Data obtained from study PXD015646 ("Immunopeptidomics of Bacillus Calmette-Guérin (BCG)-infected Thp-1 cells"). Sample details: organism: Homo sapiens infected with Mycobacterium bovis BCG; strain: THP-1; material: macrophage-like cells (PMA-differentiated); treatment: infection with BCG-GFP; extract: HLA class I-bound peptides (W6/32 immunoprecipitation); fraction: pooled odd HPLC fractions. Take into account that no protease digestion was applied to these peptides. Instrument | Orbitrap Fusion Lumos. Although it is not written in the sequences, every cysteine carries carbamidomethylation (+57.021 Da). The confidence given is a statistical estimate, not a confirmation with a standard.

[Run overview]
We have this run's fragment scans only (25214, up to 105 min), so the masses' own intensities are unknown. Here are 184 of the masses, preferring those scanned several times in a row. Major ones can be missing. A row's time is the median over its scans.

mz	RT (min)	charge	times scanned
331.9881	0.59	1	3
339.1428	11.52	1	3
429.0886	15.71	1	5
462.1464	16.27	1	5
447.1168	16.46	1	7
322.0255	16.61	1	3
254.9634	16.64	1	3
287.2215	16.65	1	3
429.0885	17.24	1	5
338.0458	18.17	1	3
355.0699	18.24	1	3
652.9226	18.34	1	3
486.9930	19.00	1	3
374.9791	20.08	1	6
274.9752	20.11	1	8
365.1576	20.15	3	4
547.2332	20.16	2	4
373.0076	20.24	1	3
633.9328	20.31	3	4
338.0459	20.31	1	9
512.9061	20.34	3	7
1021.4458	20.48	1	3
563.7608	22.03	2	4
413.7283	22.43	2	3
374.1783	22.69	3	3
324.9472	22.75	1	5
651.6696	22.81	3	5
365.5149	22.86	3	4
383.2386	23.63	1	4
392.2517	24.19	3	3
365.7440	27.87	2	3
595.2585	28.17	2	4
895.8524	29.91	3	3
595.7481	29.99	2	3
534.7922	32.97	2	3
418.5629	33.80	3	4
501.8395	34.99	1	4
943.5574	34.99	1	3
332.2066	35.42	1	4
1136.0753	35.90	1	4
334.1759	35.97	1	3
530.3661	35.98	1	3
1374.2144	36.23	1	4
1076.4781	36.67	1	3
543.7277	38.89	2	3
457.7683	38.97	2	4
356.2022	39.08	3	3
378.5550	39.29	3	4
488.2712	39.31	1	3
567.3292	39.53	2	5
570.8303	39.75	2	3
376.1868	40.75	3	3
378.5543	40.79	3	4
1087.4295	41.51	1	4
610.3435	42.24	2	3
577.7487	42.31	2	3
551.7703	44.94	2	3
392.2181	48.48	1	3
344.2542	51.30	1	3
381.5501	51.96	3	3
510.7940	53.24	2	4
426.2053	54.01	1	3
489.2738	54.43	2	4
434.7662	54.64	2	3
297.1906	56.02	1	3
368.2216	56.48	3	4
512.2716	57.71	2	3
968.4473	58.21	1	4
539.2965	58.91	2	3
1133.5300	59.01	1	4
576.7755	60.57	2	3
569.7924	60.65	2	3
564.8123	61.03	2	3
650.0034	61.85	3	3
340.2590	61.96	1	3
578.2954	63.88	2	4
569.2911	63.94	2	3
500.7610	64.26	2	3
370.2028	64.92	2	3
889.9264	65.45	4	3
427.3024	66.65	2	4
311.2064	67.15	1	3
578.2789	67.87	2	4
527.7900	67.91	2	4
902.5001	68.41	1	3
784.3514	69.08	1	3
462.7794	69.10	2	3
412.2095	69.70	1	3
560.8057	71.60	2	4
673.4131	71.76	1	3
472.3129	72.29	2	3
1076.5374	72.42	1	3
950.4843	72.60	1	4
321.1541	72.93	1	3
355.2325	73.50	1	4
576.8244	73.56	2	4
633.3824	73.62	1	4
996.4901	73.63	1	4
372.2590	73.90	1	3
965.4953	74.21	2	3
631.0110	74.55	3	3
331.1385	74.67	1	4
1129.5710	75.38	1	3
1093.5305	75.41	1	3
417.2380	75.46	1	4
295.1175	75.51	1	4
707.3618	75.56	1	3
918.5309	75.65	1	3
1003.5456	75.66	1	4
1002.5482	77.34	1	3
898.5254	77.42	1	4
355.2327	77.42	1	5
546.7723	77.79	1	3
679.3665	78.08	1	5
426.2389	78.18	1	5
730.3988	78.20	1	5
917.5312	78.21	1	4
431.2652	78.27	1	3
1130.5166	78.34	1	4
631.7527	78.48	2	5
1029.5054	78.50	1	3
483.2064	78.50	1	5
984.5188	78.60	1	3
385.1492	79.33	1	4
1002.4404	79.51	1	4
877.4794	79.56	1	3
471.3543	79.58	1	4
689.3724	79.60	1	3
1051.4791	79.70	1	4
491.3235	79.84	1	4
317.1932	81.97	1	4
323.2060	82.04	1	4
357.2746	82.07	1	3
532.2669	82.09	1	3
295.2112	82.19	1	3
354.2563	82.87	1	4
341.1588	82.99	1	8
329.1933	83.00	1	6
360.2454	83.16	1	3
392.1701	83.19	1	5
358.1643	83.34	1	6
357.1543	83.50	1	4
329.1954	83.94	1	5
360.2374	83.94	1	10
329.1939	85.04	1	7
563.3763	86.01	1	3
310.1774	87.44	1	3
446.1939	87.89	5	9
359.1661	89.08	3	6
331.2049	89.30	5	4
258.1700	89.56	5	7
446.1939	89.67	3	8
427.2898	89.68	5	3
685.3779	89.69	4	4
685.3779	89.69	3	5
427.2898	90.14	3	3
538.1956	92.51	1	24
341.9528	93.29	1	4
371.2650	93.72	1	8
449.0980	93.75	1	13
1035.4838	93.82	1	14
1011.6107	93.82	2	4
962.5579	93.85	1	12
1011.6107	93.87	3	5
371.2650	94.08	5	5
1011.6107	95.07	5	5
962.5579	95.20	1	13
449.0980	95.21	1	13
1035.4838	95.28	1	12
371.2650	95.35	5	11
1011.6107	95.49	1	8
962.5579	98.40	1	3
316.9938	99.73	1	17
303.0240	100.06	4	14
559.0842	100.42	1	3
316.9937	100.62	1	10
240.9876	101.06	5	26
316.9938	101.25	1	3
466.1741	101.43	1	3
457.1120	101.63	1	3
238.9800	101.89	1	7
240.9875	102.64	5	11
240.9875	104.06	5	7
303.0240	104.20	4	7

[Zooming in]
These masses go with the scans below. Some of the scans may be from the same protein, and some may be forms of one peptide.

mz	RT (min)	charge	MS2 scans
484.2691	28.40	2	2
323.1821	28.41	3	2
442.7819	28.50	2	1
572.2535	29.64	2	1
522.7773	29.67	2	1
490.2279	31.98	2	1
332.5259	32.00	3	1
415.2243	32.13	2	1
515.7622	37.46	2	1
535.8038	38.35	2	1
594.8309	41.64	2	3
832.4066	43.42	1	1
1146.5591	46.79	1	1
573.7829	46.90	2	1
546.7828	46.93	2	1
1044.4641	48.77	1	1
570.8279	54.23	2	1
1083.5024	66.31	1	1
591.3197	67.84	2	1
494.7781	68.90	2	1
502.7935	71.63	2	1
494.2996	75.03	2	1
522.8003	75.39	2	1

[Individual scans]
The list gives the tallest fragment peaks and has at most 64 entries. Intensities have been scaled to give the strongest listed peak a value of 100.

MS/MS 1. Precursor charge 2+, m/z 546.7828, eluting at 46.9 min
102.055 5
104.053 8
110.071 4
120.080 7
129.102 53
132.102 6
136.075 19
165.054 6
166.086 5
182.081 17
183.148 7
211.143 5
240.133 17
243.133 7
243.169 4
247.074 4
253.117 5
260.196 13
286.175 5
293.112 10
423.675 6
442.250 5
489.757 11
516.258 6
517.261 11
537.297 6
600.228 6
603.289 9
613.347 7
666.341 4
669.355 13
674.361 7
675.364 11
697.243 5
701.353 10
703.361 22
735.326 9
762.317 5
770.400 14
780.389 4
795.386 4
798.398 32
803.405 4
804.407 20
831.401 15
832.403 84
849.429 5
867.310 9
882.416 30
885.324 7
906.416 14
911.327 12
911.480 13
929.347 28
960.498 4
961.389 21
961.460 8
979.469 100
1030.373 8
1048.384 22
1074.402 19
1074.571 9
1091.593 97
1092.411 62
Explained peaks:
  102.055 immonium E
  136.075 immonium Y
  182.081 y(1)
  183.148 a(2)
  211.143 b(2)
  293.112 y(2)-H2O
  537.297 b(5)-H2O
  666.341 y(5)
  669.355 b(6)
  795.386 y(6)
  882.416 y(7)
  911.480 b(8)
  961.460 y(8)-H2O
  979.469 y(8)
Candidates: {"LPSEKNLEY": "near certain, 99%"}
Protein: Cytoplasmic 60S subunit biogenesis factor ZNF622 (ZNF622, Q969S3, Homo sapiens)

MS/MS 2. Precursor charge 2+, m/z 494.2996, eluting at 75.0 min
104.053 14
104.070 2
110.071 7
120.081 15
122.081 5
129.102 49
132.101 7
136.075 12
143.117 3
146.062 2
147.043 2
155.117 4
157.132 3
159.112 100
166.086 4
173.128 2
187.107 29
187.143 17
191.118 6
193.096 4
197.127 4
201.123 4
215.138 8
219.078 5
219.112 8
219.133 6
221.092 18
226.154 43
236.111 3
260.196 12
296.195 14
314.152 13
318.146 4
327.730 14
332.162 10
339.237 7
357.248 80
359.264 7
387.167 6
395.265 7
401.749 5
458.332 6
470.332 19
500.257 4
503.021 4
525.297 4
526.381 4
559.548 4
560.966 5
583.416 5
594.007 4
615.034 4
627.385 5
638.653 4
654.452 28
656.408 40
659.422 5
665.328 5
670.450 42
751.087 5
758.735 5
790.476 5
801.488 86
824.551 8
Explained peaks:
  104.053 immonium M
  132.101 y(1)
  159.112 a(2)
  173.128 int SI-CO
  187.107 b(2)
  201.123 int SI
  219.078 int MS
  226.154 int PK
  260.196 y(2)
  314.152 int MSI-H2O
  318.146 b(3)
  332.162 int MSI
  339.237 y(3)-H2O
  357.248 y(3)
  387.167 b(4)-H2O
  470.332 y(4)
  500.257 b(5)-H2O
  583.416 y(5)
  670.450 y(6)
  801.488 y(7)
Candidates: {"SVMSILPKI": "near certain, 99%"}
Protein: Serine incorporator 1 (SERINC1, Q9NRX5, Homo sapiens)

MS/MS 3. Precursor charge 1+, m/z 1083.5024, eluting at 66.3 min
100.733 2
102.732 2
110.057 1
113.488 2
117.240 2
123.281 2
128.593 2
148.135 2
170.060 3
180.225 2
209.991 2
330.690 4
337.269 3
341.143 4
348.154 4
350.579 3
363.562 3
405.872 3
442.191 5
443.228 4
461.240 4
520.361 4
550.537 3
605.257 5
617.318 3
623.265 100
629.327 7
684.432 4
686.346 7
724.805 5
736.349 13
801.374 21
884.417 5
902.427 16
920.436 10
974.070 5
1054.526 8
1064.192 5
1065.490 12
Explained peaks:
  341.143 int PAGD
  348.154 b(3)
  442.191 int PAGDT
  461.240 b(4)
  605.257 y(6)-H2O
  623.265 y(6)
  629.327 b(6)
  686.346 b(7)
  736.349 y(7)
  801.374 b(8)
  884.417 b(9)-H2O
  902.427 b(9)
  920.436 y(9)
  1065.490 precursor-H2O
Candidates: {"YPSLPAGDTY": "near certain, 99%"}
Protein: Protein transport protein Sec24B (SEC24B, O95487, Homo sapiens)

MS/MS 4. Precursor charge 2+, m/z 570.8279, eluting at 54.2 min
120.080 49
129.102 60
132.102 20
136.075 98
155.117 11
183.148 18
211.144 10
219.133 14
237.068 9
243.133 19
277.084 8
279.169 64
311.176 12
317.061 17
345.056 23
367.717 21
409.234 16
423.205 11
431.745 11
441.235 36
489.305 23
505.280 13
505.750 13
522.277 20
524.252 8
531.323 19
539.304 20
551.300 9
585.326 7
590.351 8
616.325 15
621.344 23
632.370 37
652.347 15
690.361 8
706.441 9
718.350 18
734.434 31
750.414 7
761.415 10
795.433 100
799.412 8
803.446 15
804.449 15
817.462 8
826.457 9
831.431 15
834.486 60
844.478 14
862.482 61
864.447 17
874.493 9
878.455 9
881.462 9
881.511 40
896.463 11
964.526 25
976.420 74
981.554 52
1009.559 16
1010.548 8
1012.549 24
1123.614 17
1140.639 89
Explained peaks:
  120.080 immonium F
  132.102 y(1)
  136.075 immonium Y
  279.169 y(2)
  423.205 b(3)
  431.745 b(7)(2+)
  489.305 y(4)
  505.280 b(8)(2+)
  524.252 int MYKT
  551.300 b(4)
  590.351 y(5)
  652.347 b(5)
  834.486 a(7)
  844.478 b(7)-H2O
  862.482 b(7)
  881.511 y(7)
  981.554 a(8)
  1009.559 b(8)
  1012.549 y(8)
  1140.639 precursor
Candidates: {"KMYKTPIFL": "near certain, 99%"}
Protein: Intersectin-2 (ITSN2, Q9NZM3, Homo sapiens) (or a close relative)
Likely interfering peptide: RLHDVLM[Oxidation]EL [z=2] - b(4) 522.277, b(5) 621.344, b(6) 734.434, b(7) 881.462

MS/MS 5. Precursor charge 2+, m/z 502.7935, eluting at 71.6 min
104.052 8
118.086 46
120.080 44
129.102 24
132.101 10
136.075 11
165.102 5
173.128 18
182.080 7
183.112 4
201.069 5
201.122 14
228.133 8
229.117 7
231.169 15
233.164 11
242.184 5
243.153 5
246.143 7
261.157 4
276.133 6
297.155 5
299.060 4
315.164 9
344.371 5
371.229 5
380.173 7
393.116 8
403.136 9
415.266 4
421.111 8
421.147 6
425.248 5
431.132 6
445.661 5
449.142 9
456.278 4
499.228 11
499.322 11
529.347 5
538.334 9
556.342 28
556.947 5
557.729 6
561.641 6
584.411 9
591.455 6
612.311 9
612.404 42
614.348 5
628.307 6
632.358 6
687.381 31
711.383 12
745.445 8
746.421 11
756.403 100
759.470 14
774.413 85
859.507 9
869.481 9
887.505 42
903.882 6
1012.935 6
Explained peaks:
  104.052 immonium M
  118.086 y(1)
  173.128 int SL-CO
  183.112 int SL-H2O
  201.122 int SL
  228.133 int LN
  231.169 y(2)
  242.184 b(2)
  297.155 int LNS-H2O
  315.164 int LNS
  425.248 b(4)-H2O
  538.334 b(5)-H2O
  556.342 b(5)
  687.381 b(6)
  746.421 a(7)
  756.403 b(7)-H2O
  774.413 b(7)
  859.507 a(8)
  869.481 b(8)-H2O
  887.505 b(8)
Candidates: {"KLNSLMSLV": "near certain, 99%"}
Protein: 26S proteasome non-ATPase regulatory subunit 12 (PSMD12, O00232, Homo sapiens)

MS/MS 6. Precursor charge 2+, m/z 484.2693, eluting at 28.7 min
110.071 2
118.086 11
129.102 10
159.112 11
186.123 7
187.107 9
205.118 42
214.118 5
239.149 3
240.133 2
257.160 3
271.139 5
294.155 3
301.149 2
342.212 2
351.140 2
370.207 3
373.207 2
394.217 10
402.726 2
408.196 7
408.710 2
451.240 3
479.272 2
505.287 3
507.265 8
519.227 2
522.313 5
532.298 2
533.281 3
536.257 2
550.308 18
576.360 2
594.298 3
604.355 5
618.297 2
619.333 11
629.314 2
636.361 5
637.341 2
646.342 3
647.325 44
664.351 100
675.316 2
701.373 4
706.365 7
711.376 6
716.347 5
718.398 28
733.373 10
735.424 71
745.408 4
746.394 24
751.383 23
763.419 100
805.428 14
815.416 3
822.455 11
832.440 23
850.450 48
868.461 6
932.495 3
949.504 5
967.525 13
Explained peaks:
  110.071 immonium H
  118.086 y(1)
  186.123 int VN-CO
  187.107 y(2)-H2O
  205.118 y(2)
  214.118 int VN
  239.149 b(2)-H2O
  240.133 b(2)-NH3
  257.160 b(2)
  271.139 int GVN
  294.155 int HGV
  301.149 int NVS
  370.207 int GVNV
  373.207 b(7)-H2O(2+)
  394.217 b(3)
  408.196 int HGVN
  451.240 b(4)
  522.313 a(5)
  532.298 b(5)-H2O
  533.281 b(5)-NH3
  550.308 b(5)
  646.342 b(6)-H2O
  647.325 b(6)-NH3
  664.351 b(6)
  711.376 y(7)
  735.424 a(7)
  745.408 b(7)-H2O
  746.394 b(7)-NH3
  763.419 b(7)
  822.455 a(8)
  832.440 b(8)-H2O
  850.450 b(8)
  967.525 precursor
Candidates: {"KQHGVNVSV": "near certain, 99%"}
Protein: Ubiquitin-associated protein 2-like (UBAP2L, Q14157, Homo sapiens)

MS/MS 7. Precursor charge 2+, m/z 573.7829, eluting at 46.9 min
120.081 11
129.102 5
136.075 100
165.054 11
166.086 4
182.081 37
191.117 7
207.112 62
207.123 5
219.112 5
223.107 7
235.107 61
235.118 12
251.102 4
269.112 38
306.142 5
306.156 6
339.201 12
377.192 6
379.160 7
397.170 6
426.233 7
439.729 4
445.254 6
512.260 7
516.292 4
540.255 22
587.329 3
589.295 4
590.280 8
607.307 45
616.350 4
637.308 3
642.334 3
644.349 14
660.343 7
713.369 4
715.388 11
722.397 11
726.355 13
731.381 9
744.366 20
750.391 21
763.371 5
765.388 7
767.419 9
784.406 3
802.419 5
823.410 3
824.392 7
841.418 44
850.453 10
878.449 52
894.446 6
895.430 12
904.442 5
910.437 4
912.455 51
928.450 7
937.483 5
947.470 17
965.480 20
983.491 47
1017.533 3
Explained peaks:
  136.075 immonium Y
  182.081 y(1)
  207.112 a(2)
  207.123 int PH-CO
  235.107 b(2)
  235.118 int PH
  251.102 y(2)-H2O
  269.112 y(2)
  306.142 b(3)
  306.156 int APH
  339.201 int PLQ
  377.192 int AAPH
  379.160 y(3)-H2O
  397.170 y(3)
  426.233 int PLQS
  439.729 b(8)(2+)
  445.254 int PHPL
  512.260 a(5)
  540.255 b(5)
  589.295 y(5)-H2O
  590.280 y(5)-NH3
  607.307 y(5)
  637.308 b(6)
  660.343 int PHPLQS
  722.397 a(7)
  726.355 y(6)-H2O
  744.366 y(6)
  750.391 b(7)
  823.410 y(7)-H2O
  824.392 y(7)-NH3
  841.418 y(7)
  850.453 a(8)
  878.449 b(8)
  894.446 y(8)-H2O
  895.430 y(8)-NH3
  912.455 y(8)
  937.483 a(9)
  947.470 b(9)-H2O
  965.480 b(9)
  983.491 y(9)
Candidates: {"YAAPHPLQSY": "near certain, 99%"}
Protein: Proline-rich protein 12 (PRR12, Q9ULL5, Homo sapiens)

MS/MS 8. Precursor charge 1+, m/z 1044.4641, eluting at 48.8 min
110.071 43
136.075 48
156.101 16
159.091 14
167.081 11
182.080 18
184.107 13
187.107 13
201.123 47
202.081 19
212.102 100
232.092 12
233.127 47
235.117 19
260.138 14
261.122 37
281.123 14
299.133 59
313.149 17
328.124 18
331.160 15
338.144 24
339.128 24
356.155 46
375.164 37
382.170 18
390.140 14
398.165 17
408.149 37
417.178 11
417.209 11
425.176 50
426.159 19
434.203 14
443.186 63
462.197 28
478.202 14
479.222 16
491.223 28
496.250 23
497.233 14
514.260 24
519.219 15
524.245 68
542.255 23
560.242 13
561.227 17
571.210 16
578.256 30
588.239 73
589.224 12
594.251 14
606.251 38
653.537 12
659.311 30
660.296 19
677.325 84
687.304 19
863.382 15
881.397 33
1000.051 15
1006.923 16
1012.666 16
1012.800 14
Explained peaks:
  136.075 immonium Y
  182.080 y(1)
  232.092 int SGS
  233.127 a(2)
  261.122 b(2)
  281.123 int PNS-H2O
  299.133 int PNS
  331.160 int SGSV
  356.155 int PNSG
  375.164 b(3)
  434.203 a(4)
  443.186 int PNSGS
  462.197 b(4)
  491.223 a(5)
  519.219 b(5)
  542.255 int PNSGSV
  578.256 a(6)
  588.239 b(6)-H2O
  589.224 b(6)-NH3
  606.251 b(6)
  687.304 b(7)-H2O
  863.382 b(9)
  881.397 y(9)
Candidates: {"YPNSGSVSAY": "near certain, 99%"}
Protein: Filamin-B (FLNB, O75369, Homo sapiens)

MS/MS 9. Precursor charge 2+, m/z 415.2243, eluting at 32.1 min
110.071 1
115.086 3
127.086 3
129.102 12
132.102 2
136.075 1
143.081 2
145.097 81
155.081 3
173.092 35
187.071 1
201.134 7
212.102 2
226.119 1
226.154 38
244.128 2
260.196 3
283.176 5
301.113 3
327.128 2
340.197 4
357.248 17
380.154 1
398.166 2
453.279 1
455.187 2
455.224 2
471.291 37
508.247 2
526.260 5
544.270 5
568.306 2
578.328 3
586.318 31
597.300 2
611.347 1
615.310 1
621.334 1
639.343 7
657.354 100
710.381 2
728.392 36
Explained peaks:
  115.086 int AA-CO
  132.102 y(1)
  143.081 int AA
  145.097 a(2)
  155.081 b(2)-H2O
  173.092 b(2)
  187.071 int AD
  212.102 int GGP
  226.119 b(3)-H2O
  226.154 int PK
  244.128 b(3)
  260.196 y(2)
  283.176 int GPK
  301.113 int ADGG
  327.128 int DGGP
  340.197 int GGPK
  357.248 y(3)
  398.166 b(5)-H2O
  455.187 b(6)-H2O
  471.291 y(5)
  568.306 y(6)-H2O
  586.318 y(6)
  639.343 y(7)-H2O
  657.354 y(7)
  710.381 y(8)-H2O
  728.392 y(8)
Candidates: {"TAADGGPKL": "near certain, 99%"}
Protein: Muskelin (MKLN1, Q9UL63, Homo sapiens)

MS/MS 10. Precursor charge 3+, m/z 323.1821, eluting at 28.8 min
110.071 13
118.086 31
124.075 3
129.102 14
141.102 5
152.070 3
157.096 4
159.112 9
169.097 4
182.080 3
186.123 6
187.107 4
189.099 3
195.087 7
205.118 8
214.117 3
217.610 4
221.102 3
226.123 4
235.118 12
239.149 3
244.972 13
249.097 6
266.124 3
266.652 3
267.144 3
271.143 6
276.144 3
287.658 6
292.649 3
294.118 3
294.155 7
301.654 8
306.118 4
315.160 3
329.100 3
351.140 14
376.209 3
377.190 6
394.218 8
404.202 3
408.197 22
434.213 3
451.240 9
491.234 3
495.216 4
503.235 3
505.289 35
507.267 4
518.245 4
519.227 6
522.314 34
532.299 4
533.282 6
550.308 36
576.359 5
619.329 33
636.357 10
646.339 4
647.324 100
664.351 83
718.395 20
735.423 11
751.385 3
The same neutral mass as scan 6, in a different charge state and at about the same time. Shared peaks include that scan's b(3), b(4), b(5), b(6), y(1) and y(2).
Explained peaks:
  110.071 immonium H
  118.086 y(1)
  129.102 int GV-CO
  157.096 int GV
  186.123 int VN-CO
  187.107 y(2)-H2O
  189.099 b(3)-NH3(2+)
  195.087 int HG
  205.118 y(2)
  214.117 int VN
  217.610 b(4)-NH3(2+)
  226.123 b(4)(2+)
  239.149 b(2)-H2O
  266.124 int QH
  266.652 b(5)-H2O(2+)
  267.144 b(5)-NH3(2+)
  294.155 int HGV
  376.209 b(3)-H2O
  377.190 b(3)-NH3
  394.218 b(3)
  408.197 int HGVN
  434.213 b(4)-NH3
  451.240 b(4)
  522.314 a(5)
  532.299 b(5)-H2O
  533.282 b(5)-NH3
  550.308 b(5)
  636.357 a(6)
  646.339 b(6)-H2O
  647.324 b(6)-NH3
  664.351 b(6)
Candidates: {"KQHGVNVSV": "near certain, 99%"}
Protein: Ubiquitin-associated protein 2-like (UBAP2L, Q14157, Homo sapiens)

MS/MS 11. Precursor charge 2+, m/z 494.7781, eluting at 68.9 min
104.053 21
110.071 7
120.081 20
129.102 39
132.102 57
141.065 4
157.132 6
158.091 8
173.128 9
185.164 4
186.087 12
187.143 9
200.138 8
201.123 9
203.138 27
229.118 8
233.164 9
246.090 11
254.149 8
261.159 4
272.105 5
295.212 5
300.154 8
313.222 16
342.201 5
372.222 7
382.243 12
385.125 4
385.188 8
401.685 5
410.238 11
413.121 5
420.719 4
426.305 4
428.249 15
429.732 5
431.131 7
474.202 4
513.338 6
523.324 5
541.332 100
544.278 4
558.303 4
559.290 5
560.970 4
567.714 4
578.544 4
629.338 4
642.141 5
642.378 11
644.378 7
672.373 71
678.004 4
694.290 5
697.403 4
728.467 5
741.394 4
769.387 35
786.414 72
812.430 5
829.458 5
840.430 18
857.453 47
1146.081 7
Explained peaks:
  104.053 immonium M
  132.102 y(1)
  158.091 int NA-CO
  186.087 int NA
  200.138 b(2)
  201.123 int ID-CO
  203.138 y(2)
  229.118 int ID
  246.090 int MN
  295.212 b(3)-H2O
  300.154 y(3)-NH3
  313.222 b(3)
  342.201 int IDL
  410.238 b(4)-H2O
  420.719 b(8)-NH3(2+)
  428.249 b(4)
  474.202 int DLMN
  513.338 a(5)
  523.324 b(5)-H2O
  541.332 b(5)
  544.278 y(5)-NH3
  644.378 a(6)
  672.373 b(6)
  769.387 b(7)-NH3
  786.414 b(7)
  829.458 a(8)
  840.430 b(8)-NH3
  857.453 b(8)
Candidates: {"KAIDLMNAL": "near certain, 99%"}
Protein: Spermatid perinuclear RNA-binding protein (STRBP, Q96SI9, Homo sapiens)

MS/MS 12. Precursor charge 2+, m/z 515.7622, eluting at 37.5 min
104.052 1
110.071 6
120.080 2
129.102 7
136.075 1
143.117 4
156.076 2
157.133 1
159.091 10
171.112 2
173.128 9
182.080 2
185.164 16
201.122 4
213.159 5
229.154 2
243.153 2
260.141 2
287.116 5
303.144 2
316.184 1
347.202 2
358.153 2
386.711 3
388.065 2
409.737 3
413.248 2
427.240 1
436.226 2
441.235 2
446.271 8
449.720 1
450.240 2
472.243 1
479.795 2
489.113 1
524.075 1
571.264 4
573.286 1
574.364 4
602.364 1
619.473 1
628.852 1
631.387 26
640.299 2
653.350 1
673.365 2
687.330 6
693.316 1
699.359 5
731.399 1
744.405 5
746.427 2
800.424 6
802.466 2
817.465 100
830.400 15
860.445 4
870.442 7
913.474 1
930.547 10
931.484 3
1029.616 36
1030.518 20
Explained peaks:
  104.052 immonium M
  110.071 immonium H
  173.128 a(2)
  201.122 b(2)
  287.116 y(2)
  358.153 y(3)
  441.235 b(8)(2+)
  472.243 y(8)(2+)
  571.264 y(5)
  673.365 b(6)
  699.359 y(6)
  744.405 b(7)
  830.400 y(7)
  1030.518 precursor
Candidates: {"SLMKNVAHM": "near certain, 99%"}
Protein: Cytoplasmic 60S subunit biogenesis factor ZNF622 (ZNF622, Q969S3, Homo sapiens)
Likely interfering peptide: VIWGKVTRA [z=2] - b(2) 213.159, y(3) 347.202, y(4) 446.271, y(5) 574.364, y(6) 631.387, y(7) 817.465, y(8) 930.547

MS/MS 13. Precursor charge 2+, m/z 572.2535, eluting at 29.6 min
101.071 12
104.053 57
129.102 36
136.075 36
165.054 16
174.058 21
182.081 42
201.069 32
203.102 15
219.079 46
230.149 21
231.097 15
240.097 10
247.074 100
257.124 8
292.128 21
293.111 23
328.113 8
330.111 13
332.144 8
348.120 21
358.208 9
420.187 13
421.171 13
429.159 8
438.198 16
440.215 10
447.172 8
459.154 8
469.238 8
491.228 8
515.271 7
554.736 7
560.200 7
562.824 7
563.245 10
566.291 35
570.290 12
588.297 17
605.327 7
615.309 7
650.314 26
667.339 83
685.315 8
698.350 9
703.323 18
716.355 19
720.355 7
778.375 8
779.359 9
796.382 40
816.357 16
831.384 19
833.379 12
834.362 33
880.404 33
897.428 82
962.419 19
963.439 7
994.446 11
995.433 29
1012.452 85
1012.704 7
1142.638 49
Explained peaks:
  101.071 immonium Q
  104.053 immonium M
  136.075 immonium Y
  182.081 y(1)
  203.102 int TE-CO
  219.079 a(2)
  230.149 int TK
  231.097 int TE
  247.074 b(2)
  257.124 int QQ
  292.128 y(2)-H2O
  293.111 y(2)-NH3
  330.111 b(3)-H2O
  332.144 int TET
  348.120 b(3)
  358.208 int TKQ
  420.187 y(3)-H2O
  421.171 y(3)-NH3
  438.198 y(3)
  440.215 y(7)-H2O(2+)
  447.172 int DTET
  459.154 b(4)-H2O
  560.200 b(5)-H2O
  563.245 precursor-H2O(2+)
  566.291 y(4)
  650.314 y(5)-NH3
  667.339 y(5)
  778.375 y(6)-H2O
  779.359 y(6)-NH3
  796.382 y(6)
  816.357 b(7)-H2O
  834.362 b(7)
  880.404 y(7)-NH3
  897.428 y(7)
  962.419 b(8)
  994.446 y(8)-H2O
  995.433 y(8)-NH3
  1012.452 y(8)
Candidates: {"MDTETKQQY": "near certain, 99%"}
Protein: Exportin-4 (XPO4, Q9C0E2, Homo sapiens)

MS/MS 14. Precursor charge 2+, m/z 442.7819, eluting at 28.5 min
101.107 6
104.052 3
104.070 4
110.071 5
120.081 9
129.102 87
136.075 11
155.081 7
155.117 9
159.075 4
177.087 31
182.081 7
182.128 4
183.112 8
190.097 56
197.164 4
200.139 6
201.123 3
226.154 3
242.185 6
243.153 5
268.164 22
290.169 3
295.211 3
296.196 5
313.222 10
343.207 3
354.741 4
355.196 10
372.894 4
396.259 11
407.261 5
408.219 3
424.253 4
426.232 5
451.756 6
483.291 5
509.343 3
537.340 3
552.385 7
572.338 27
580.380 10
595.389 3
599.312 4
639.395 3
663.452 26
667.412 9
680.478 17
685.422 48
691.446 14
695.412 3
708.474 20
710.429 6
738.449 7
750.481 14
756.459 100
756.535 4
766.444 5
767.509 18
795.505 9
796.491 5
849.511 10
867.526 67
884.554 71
Explained peaks:
  101.107 a(1)
  159.075 y(2)-H2O
  177.087 y(2)
  182.128 b(2)-H2O
  183.112 b(2)-NH3
  200.139 b(2)
  268.164 int PGL
  290.169 y(3)
  295.211 b(3)-H2O
  296.196 b(3)-NH3
  313.222 b(3)
  354.741 b(7)(2+)
  355.196 int PGLS
  396.259 int LKPG
  426.232 y(5)-H2O
  572.338 y(6)
  595.389 b(6)
  667.412 y(7)-H2O
  680.478 a(7)
  685.422 y(7)
  691.446 b(7)-NH3
  708.474 b(7)
  738.449 y(8)-H2O
  756.459 y(8)
  767.509 a(8)
  795.505 b(8)
  884.554 precursor
Candidates: {"KALKPGLSA": "very likely, 95%", "KALGKPLTG": "long shot, 5%"}
The evidence is split between these peptides.
Protein: Ectonucleoside triphosphate diphosphohydrolase 6 (ENTPD6, O75354, Homo sapiens)

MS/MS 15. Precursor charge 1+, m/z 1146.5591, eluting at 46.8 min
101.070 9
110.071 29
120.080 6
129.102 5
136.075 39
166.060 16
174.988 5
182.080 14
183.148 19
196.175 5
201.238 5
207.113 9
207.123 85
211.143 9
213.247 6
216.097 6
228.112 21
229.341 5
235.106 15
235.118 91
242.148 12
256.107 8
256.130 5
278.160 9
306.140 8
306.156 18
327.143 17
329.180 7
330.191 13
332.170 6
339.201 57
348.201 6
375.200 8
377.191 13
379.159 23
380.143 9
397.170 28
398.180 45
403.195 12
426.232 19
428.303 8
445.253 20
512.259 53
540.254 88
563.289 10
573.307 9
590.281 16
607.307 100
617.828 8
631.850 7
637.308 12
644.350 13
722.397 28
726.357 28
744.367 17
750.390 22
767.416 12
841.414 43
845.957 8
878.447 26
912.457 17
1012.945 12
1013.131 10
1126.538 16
The same neutral mass as scan 7, at another charge and at about the same time. Recurring here: that scan's b(7), b(8), y(1), y(3), y(5), y(6), y(7) and y(8).
Explained peaks:
  101.070 immonium Q
  110.071 immonium H
  136.075 immonium Y
  182.080 y(1)
  183.148 int PL-CO
  207.113 a(2)
  207.123 int PH-CO
  211.143 int PL
  216.097 int QS
  235.106 b(2)
  235.118 int PH
  242.148 int LQ
  306.140 b(3)
  306.156 int APH
  329.180 int LQS
  332.170 int PHP
  339.201 int PLQ
  348.201 int HPL
  375.200 a(4)
  377.191 int AAPH
  379.159 y(3)-H2O
  397.170 y(3)
  403.195 b(4)
  426.232 int PLQS
  445.253 int PHPL
  512.259 a(5)
  540.254 b(5)
  573.307 int PHPLQ
  590.281 y(5)-NH3
  607.307 y(5)
  637.308 b(6)
  722.397 a(7)
  726.357 y(6)-H2O
  744.367 y(6)
  750.390 b(7)
  841.414 y(7)
  878.447 b(8)
  912.457 y(8)
Candidates: {"YAAPHPLQSY": "near certain, 99%"}
Protein: Proline-rich protein 12 (PRR12, Q9ULL5, Homo sapiens)

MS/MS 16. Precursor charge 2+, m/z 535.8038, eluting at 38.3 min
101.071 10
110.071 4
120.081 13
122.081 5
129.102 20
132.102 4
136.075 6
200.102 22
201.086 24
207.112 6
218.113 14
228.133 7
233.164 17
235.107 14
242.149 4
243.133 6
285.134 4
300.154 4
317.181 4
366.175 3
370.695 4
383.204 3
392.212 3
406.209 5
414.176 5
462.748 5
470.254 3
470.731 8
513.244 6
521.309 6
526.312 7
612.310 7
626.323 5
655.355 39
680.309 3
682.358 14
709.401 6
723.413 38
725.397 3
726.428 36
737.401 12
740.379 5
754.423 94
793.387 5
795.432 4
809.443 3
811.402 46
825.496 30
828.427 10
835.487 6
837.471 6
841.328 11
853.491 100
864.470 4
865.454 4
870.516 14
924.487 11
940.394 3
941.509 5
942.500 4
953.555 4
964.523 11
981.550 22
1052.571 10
Explained peaks:
  101.071 immonium Q
  110.071 immonium H
  120.081 immonium F
  200.102 y(2)-H2O
  201.086 y(2)-NH3
  218.113 y(2)
  228.133 int VQ
  285.134 int FH
  300.154 y(3)-NH3
  317.181 y(3)
  366.175 int HEV
  406.209 y(7)-H2O(2+)
  414.176 int FHE
  462.748 y(8)-H2O(2+)
  513.244 int FHEV
  526.312 b(4)
  655.355 b(5)
  726.428 a(6)
  737.401 b(6)-NH3
  754.423 b(6)
  811.402 y(7)-H2O
  825.496 a(7)
  835.487 b(7)-H2O
  853.491 b(7)
  924.487 y(8)-H2O
  942.500 y(8)
  953.555 a(8)
  964.523 b(8)-NH3
  981.550 b(8)
Candidates: {"KLFHEVVQA": "near certain, 99%"}
Protein: Nucleolar complex protein 2 homolog (NOC2L, Q9Y3T9, Homo sapiens)

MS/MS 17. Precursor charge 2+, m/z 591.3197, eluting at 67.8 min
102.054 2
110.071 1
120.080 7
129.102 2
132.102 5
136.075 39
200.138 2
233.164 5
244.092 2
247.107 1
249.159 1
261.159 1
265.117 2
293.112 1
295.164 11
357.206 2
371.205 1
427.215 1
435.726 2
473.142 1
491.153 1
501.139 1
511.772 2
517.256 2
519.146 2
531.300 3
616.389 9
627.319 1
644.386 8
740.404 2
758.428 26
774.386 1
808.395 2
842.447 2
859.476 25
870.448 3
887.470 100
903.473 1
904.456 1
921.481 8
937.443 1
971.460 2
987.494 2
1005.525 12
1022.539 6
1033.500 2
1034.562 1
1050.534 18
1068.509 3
Explained peaks:
  102.054 immonium E
  120.080 immonium F
  132.102 y(1)
  136.075 immonium Y
  233.164 a(2)
  244.092 int NE
  261.159 b(2)
  265.117 int EY-CO
  293.112 int EY
  295.164 y(2)
  371.205 b(6)-NH3(2+)
  435.726 b(7)-NH3(2+)
  517.256 b(8)-NH3(2+)
  531.300 b(4)
  616.389 a(5)
  644.386 b(5)
  758.428 b(6)
  859.476 a(7)
  870.448 b(7)-NH3
  887.470 b(7)
  903.473 y(7)-H2O
  904.456 y(7)-NH3
  921.481 y(7)
  1022.539 a(8)
  1033.500 b(8)-NH3
  1034.562 y(8)
  1050.534 b(8)
Candidates: {"FLRNINEYL": "near certain, 99%"}
Protein: FAD-dependent oxidoreductase domain-containing protein 1 (FOXRED1, Q96CU9, Homo sapiens)

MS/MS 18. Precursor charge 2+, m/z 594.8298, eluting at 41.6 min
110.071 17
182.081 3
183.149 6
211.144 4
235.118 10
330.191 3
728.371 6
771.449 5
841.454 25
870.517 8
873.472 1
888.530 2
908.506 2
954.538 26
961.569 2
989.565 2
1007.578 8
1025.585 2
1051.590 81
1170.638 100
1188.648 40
Explained peaks:
  110.071 immonium H
  182.081 y(1)
  183.149 int PI-CO
  211.144 int PI
  235.118 b(2)
  330.191 b(3)-H2O
  728.371 y(6)
  841.454 y(7)
  908.506 b(8)
  954.538 y(8)
  989.565 b(9)-H2O
  1007.578 b(9)
  1051.590 y(9)
  1188.648 precursor
Candidates: {"HPIIYRGAVY": "near certain, 99%"}
Protein: Protein fem-1 homolog B (FEM1B, Q9UK73, Homo sapiens)

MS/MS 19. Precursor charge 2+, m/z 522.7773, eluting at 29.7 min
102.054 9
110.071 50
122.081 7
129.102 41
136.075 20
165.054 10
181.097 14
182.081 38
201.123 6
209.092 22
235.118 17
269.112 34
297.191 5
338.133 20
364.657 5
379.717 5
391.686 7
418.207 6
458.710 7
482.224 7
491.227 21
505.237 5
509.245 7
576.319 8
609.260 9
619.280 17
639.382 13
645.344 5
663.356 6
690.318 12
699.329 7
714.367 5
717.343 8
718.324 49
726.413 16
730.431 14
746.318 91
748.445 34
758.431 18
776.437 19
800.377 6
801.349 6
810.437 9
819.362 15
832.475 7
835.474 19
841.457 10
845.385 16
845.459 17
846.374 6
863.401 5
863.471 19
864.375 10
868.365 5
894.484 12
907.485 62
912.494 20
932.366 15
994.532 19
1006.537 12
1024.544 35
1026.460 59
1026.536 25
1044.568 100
Explained peaks:
  110.071 immonium H
  136.075 immonium Y
  182.081 y(1)
  235.118 b(2)
  269.112 y(2)
  297.191 int PAK
  379.717 b(8)-H2O(2+)
  576.319 b(6)
  645.344 b(7)-H2O
  663.356 b(7)
  748.445 a(8)
  758.431 b(8)-H2O
  776.437 b(8)
  810.437 y(8)
  835.474 a(9)
  845.459 b(9)-H2O
  863.471 b(9)
  907.485 y(9)
Candidates: {"HPAKAASLSY": "near certain, 99%"}
Protein: Ubiquitin carboxyl-terminal hydrolase 36 (USP36, Q9P275, Homo sapiens)

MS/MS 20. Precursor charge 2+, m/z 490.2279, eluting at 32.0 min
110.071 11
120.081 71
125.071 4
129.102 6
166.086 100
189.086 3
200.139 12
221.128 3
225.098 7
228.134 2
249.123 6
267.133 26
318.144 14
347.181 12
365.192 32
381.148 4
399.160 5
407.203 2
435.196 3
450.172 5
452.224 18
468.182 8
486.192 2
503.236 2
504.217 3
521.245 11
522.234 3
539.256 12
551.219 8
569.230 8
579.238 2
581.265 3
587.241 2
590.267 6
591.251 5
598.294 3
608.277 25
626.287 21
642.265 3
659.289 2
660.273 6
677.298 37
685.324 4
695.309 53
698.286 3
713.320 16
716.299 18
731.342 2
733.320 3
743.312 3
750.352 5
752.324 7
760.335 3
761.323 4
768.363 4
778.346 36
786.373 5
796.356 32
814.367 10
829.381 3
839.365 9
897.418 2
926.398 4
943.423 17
Explained peaks:
  110.071 immonium H
  120.081 immonium F
  166.086 y(1)
  189.086 int ST
  200.139 a(2)
  225.098 int HS
  228.134 b(2)
  249.123 y(2)-H2O
  267.133 y(2)
  347.181 b(3)-H2O
  365.192 b(3)
  399.160 int HSSS
  435.196 b(4)-NH3
  452.224 b(4)
  521.245 b(5)-H2O
  522.234 b(5)-NH3
  539.256 b(5)
  598.294 a(6)
  608.277 b(6)-H2O
  626.287 b(6)
  685.324 a(7)
  695.309 b(7)-H2O
  713.320 b(7)
  752.324 y(7)
  786.373 a(8)
  796.356 b(8)-H2O
  814.367 b(8)
Candidates: {"NLHSSSSTF": "near certain, 99%"}
Protein: Ubiquitin-associated protein 2-like (UBAP2L, Q14157, Homo sapiens)

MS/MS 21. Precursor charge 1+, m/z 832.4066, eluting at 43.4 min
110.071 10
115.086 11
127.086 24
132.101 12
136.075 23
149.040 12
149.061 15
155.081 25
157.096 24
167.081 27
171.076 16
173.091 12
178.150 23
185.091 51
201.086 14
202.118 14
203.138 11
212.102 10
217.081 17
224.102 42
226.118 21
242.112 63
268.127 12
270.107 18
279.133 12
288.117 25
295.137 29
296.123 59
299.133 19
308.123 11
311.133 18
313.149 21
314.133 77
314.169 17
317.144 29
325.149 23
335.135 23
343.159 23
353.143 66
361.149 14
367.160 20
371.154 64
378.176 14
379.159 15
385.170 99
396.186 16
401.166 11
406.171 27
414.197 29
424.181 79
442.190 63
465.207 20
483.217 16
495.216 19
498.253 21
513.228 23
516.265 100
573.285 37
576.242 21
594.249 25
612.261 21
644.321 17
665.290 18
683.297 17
Explained peaks:
  132.101 y(1)
  203.138 y(2)
  299.133 b(4)-H2O
  314.169 y(3)-H2O
  317.144 b(4)
  396.186 b(5)-H2O
  414.197 b(5)
  483.217 b(6)-H2O
  498.253 y(5)-H2O
  516.265 y(5)
  573.285 y(6)
  612.261 b(7)-H2O
  644.321 y(7)
  683.297 b(8)-H2O
Candidates: {"STAGPSEAL": "near certain, 99%"}
Protein: Nucleolar complex protein 2 homolog (NOC2L, Q9Y3T9, Homo sapiens)

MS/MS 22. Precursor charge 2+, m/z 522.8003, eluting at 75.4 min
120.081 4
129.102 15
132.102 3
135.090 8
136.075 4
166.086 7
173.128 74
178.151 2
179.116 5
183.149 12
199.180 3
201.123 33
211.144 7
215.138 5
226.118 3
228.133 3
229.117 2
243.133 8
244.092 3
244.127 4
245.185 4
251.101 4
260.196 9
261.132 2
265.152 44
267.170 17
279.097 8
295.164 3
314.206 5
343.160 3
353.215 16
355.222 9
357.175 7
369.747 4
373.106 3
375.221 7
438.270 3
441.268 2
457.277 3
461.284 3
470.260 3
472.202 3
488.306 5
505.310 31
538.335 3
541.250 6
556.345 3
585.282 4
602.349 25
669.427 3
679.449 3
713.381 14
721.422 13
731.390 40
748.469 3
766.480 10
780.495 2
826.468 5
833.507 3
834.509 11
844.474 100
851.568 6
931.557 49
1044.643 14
Explained peaks:
  132.102 y(1)
  173.128 a(2)
  201.123 b(2)
  215.138 int LE-CO
  228.133 int NL
  229.117 int LD
  243.133 int LE
  244.092 int EN
  244.127 int DK
  260.196 y(2)
  314.206 b(3)
  343.160 int NLD
  357.175 int LEN
  375.221 y(3)
  470.260 int LLEN
  472.202 int ENLD
  488.306 y(4)
  602.349 y(5)
  713.381 y(6)-H2O
  731.390 y(6)
  826.468 y(7)-H2O
  844.474 y(7)
Candidates: {"SLLENLDKL": "near certain, 99%"}
Protein: Protein transport protein Sec24B (SEC24B, O95487, Homo sapiens)

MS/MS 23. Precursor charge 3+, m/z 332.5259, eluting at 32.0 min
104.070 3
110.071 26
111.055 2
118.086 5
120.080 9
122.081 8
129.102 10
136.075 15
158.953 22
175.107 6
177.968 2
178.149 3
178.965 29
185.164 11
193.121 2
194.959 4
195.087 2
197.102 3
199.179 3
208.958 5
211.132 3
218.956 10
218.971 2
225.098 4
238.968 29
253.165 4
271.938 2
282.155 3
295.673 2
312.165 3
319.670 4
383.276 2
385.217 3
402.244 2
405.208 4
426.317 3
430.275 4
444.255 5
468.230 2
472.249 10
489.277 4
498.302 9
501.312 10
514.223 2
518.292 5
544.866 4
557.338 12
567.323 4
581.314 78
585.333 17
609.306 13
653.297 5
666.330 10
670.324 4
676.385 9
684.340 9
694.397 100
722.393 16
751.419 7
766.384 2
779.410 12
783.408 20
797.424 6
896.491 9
Explained peaks:
  110.071 immonium H
  118.086 y(1)
  175.107 y(2)
  185.164 a(2)
  312.165 y(3)
  514.223 y(5)
  653.297 y(6)-NH3
  670.324 y(6)
  766.384 y(7)-NH3
  783.408 y(7)
  896.491 y(8)
Candidates: {"VILRDSHGV": "very likely, 90%"}
Protein: Small ribosomal subunit protein uS15 (RPS13, P62277, Homo sapiens)

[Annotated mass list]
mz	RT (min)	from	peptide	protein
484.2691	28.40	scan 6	KQHGVNVSV	UBAP2L
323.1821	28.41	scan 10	KQHGVNVSV	UBAP2L
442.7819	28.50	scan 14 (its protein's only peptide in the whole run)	KALKPGLSA	ENTPD6 (rests on one peptide)
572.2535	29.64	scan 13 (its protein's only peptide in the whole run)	MDTETKQQY	XPO4 (rests on one peptide)
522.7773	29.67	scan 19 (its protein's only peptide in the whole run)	HPAKAASLSY	USP36 (rests on one peptide)
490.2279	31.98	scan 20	NLHSSSSTF	UBAP2L
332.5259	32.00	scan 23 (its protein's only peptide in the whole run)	VILRDSHGV	RPS13 (rests on one peptide)
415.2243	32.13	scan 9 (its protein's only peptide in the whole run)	TAADGGPKL	MKLN1 (rests on one peptide)
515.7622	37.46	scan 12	SLMKNVAHM	ZNF622
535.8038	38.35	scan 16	KLFHEVVQA	NOC2L
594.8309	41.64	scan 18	HPIIYRGAVY	FEM1B
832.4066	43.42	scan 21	STAGPSEAL	NOC2L
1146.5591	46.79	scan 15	YAAPHPLQSY	PRR12
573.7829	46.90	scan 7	YAAPHPLQSY	PRR12
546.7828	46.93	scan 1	LPSEKNLEY	ZNF622
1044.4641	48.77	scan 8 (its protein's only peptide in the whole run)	YPNSGSVSAY	FLNB (rests on one peptide)
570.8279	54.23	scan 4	KMYKTPIFL	ITSN2 (or a close relative)
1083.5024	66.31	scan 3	YPSLPAGDTY	SEC24B
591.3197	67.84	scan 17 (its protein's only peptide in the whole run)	FLRNINEYL	FOXRED1 (rests on one peptide)
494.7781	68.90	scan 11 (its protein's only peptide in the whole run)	KAIDLMNAL	STRBP (rests on one peptide)
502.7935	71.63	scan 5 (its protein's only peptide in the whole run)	KLNSLMSLV	PSMD12 (rests on one peptide)
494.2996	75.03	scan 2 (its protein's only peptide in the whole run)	SVMSILPKI	SERINC1 (rests on one peptide)
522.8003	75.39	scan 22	SLLENLDKL	SEC24B

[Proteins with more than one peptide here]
- Scans 1 and 12: 2 peptides of Cytoplasmic 60S subunit biogenesis factor ZNF622 (ZNF622, Q969S3, Homo sapiens). These scans cover residues 263-271 and 368-376 of its 477 residues.
- Scans 3 and 22: 2 peptides of Protein transport protein Sec24B (SEC24B, O95487, Homo sapiens). These scans cover residues 198-207 and 702-710 of its 1268 residues.
- Scans 6, 10 and 20: 2 peptides of Ubiquitin-associated protein 2-like (UBAP2L, Q14157, Homo sapiens). These scans cover residues 728-736 and 939-947 of its 1087 residues.
- Scans 16 and 21: 2 peptides of Nucleolar complex protein 2 homolog (NOC2L, Q9Y3T9, Homo sapiens). These scans cover residues 168-176 and 420-428 of its 749 residues.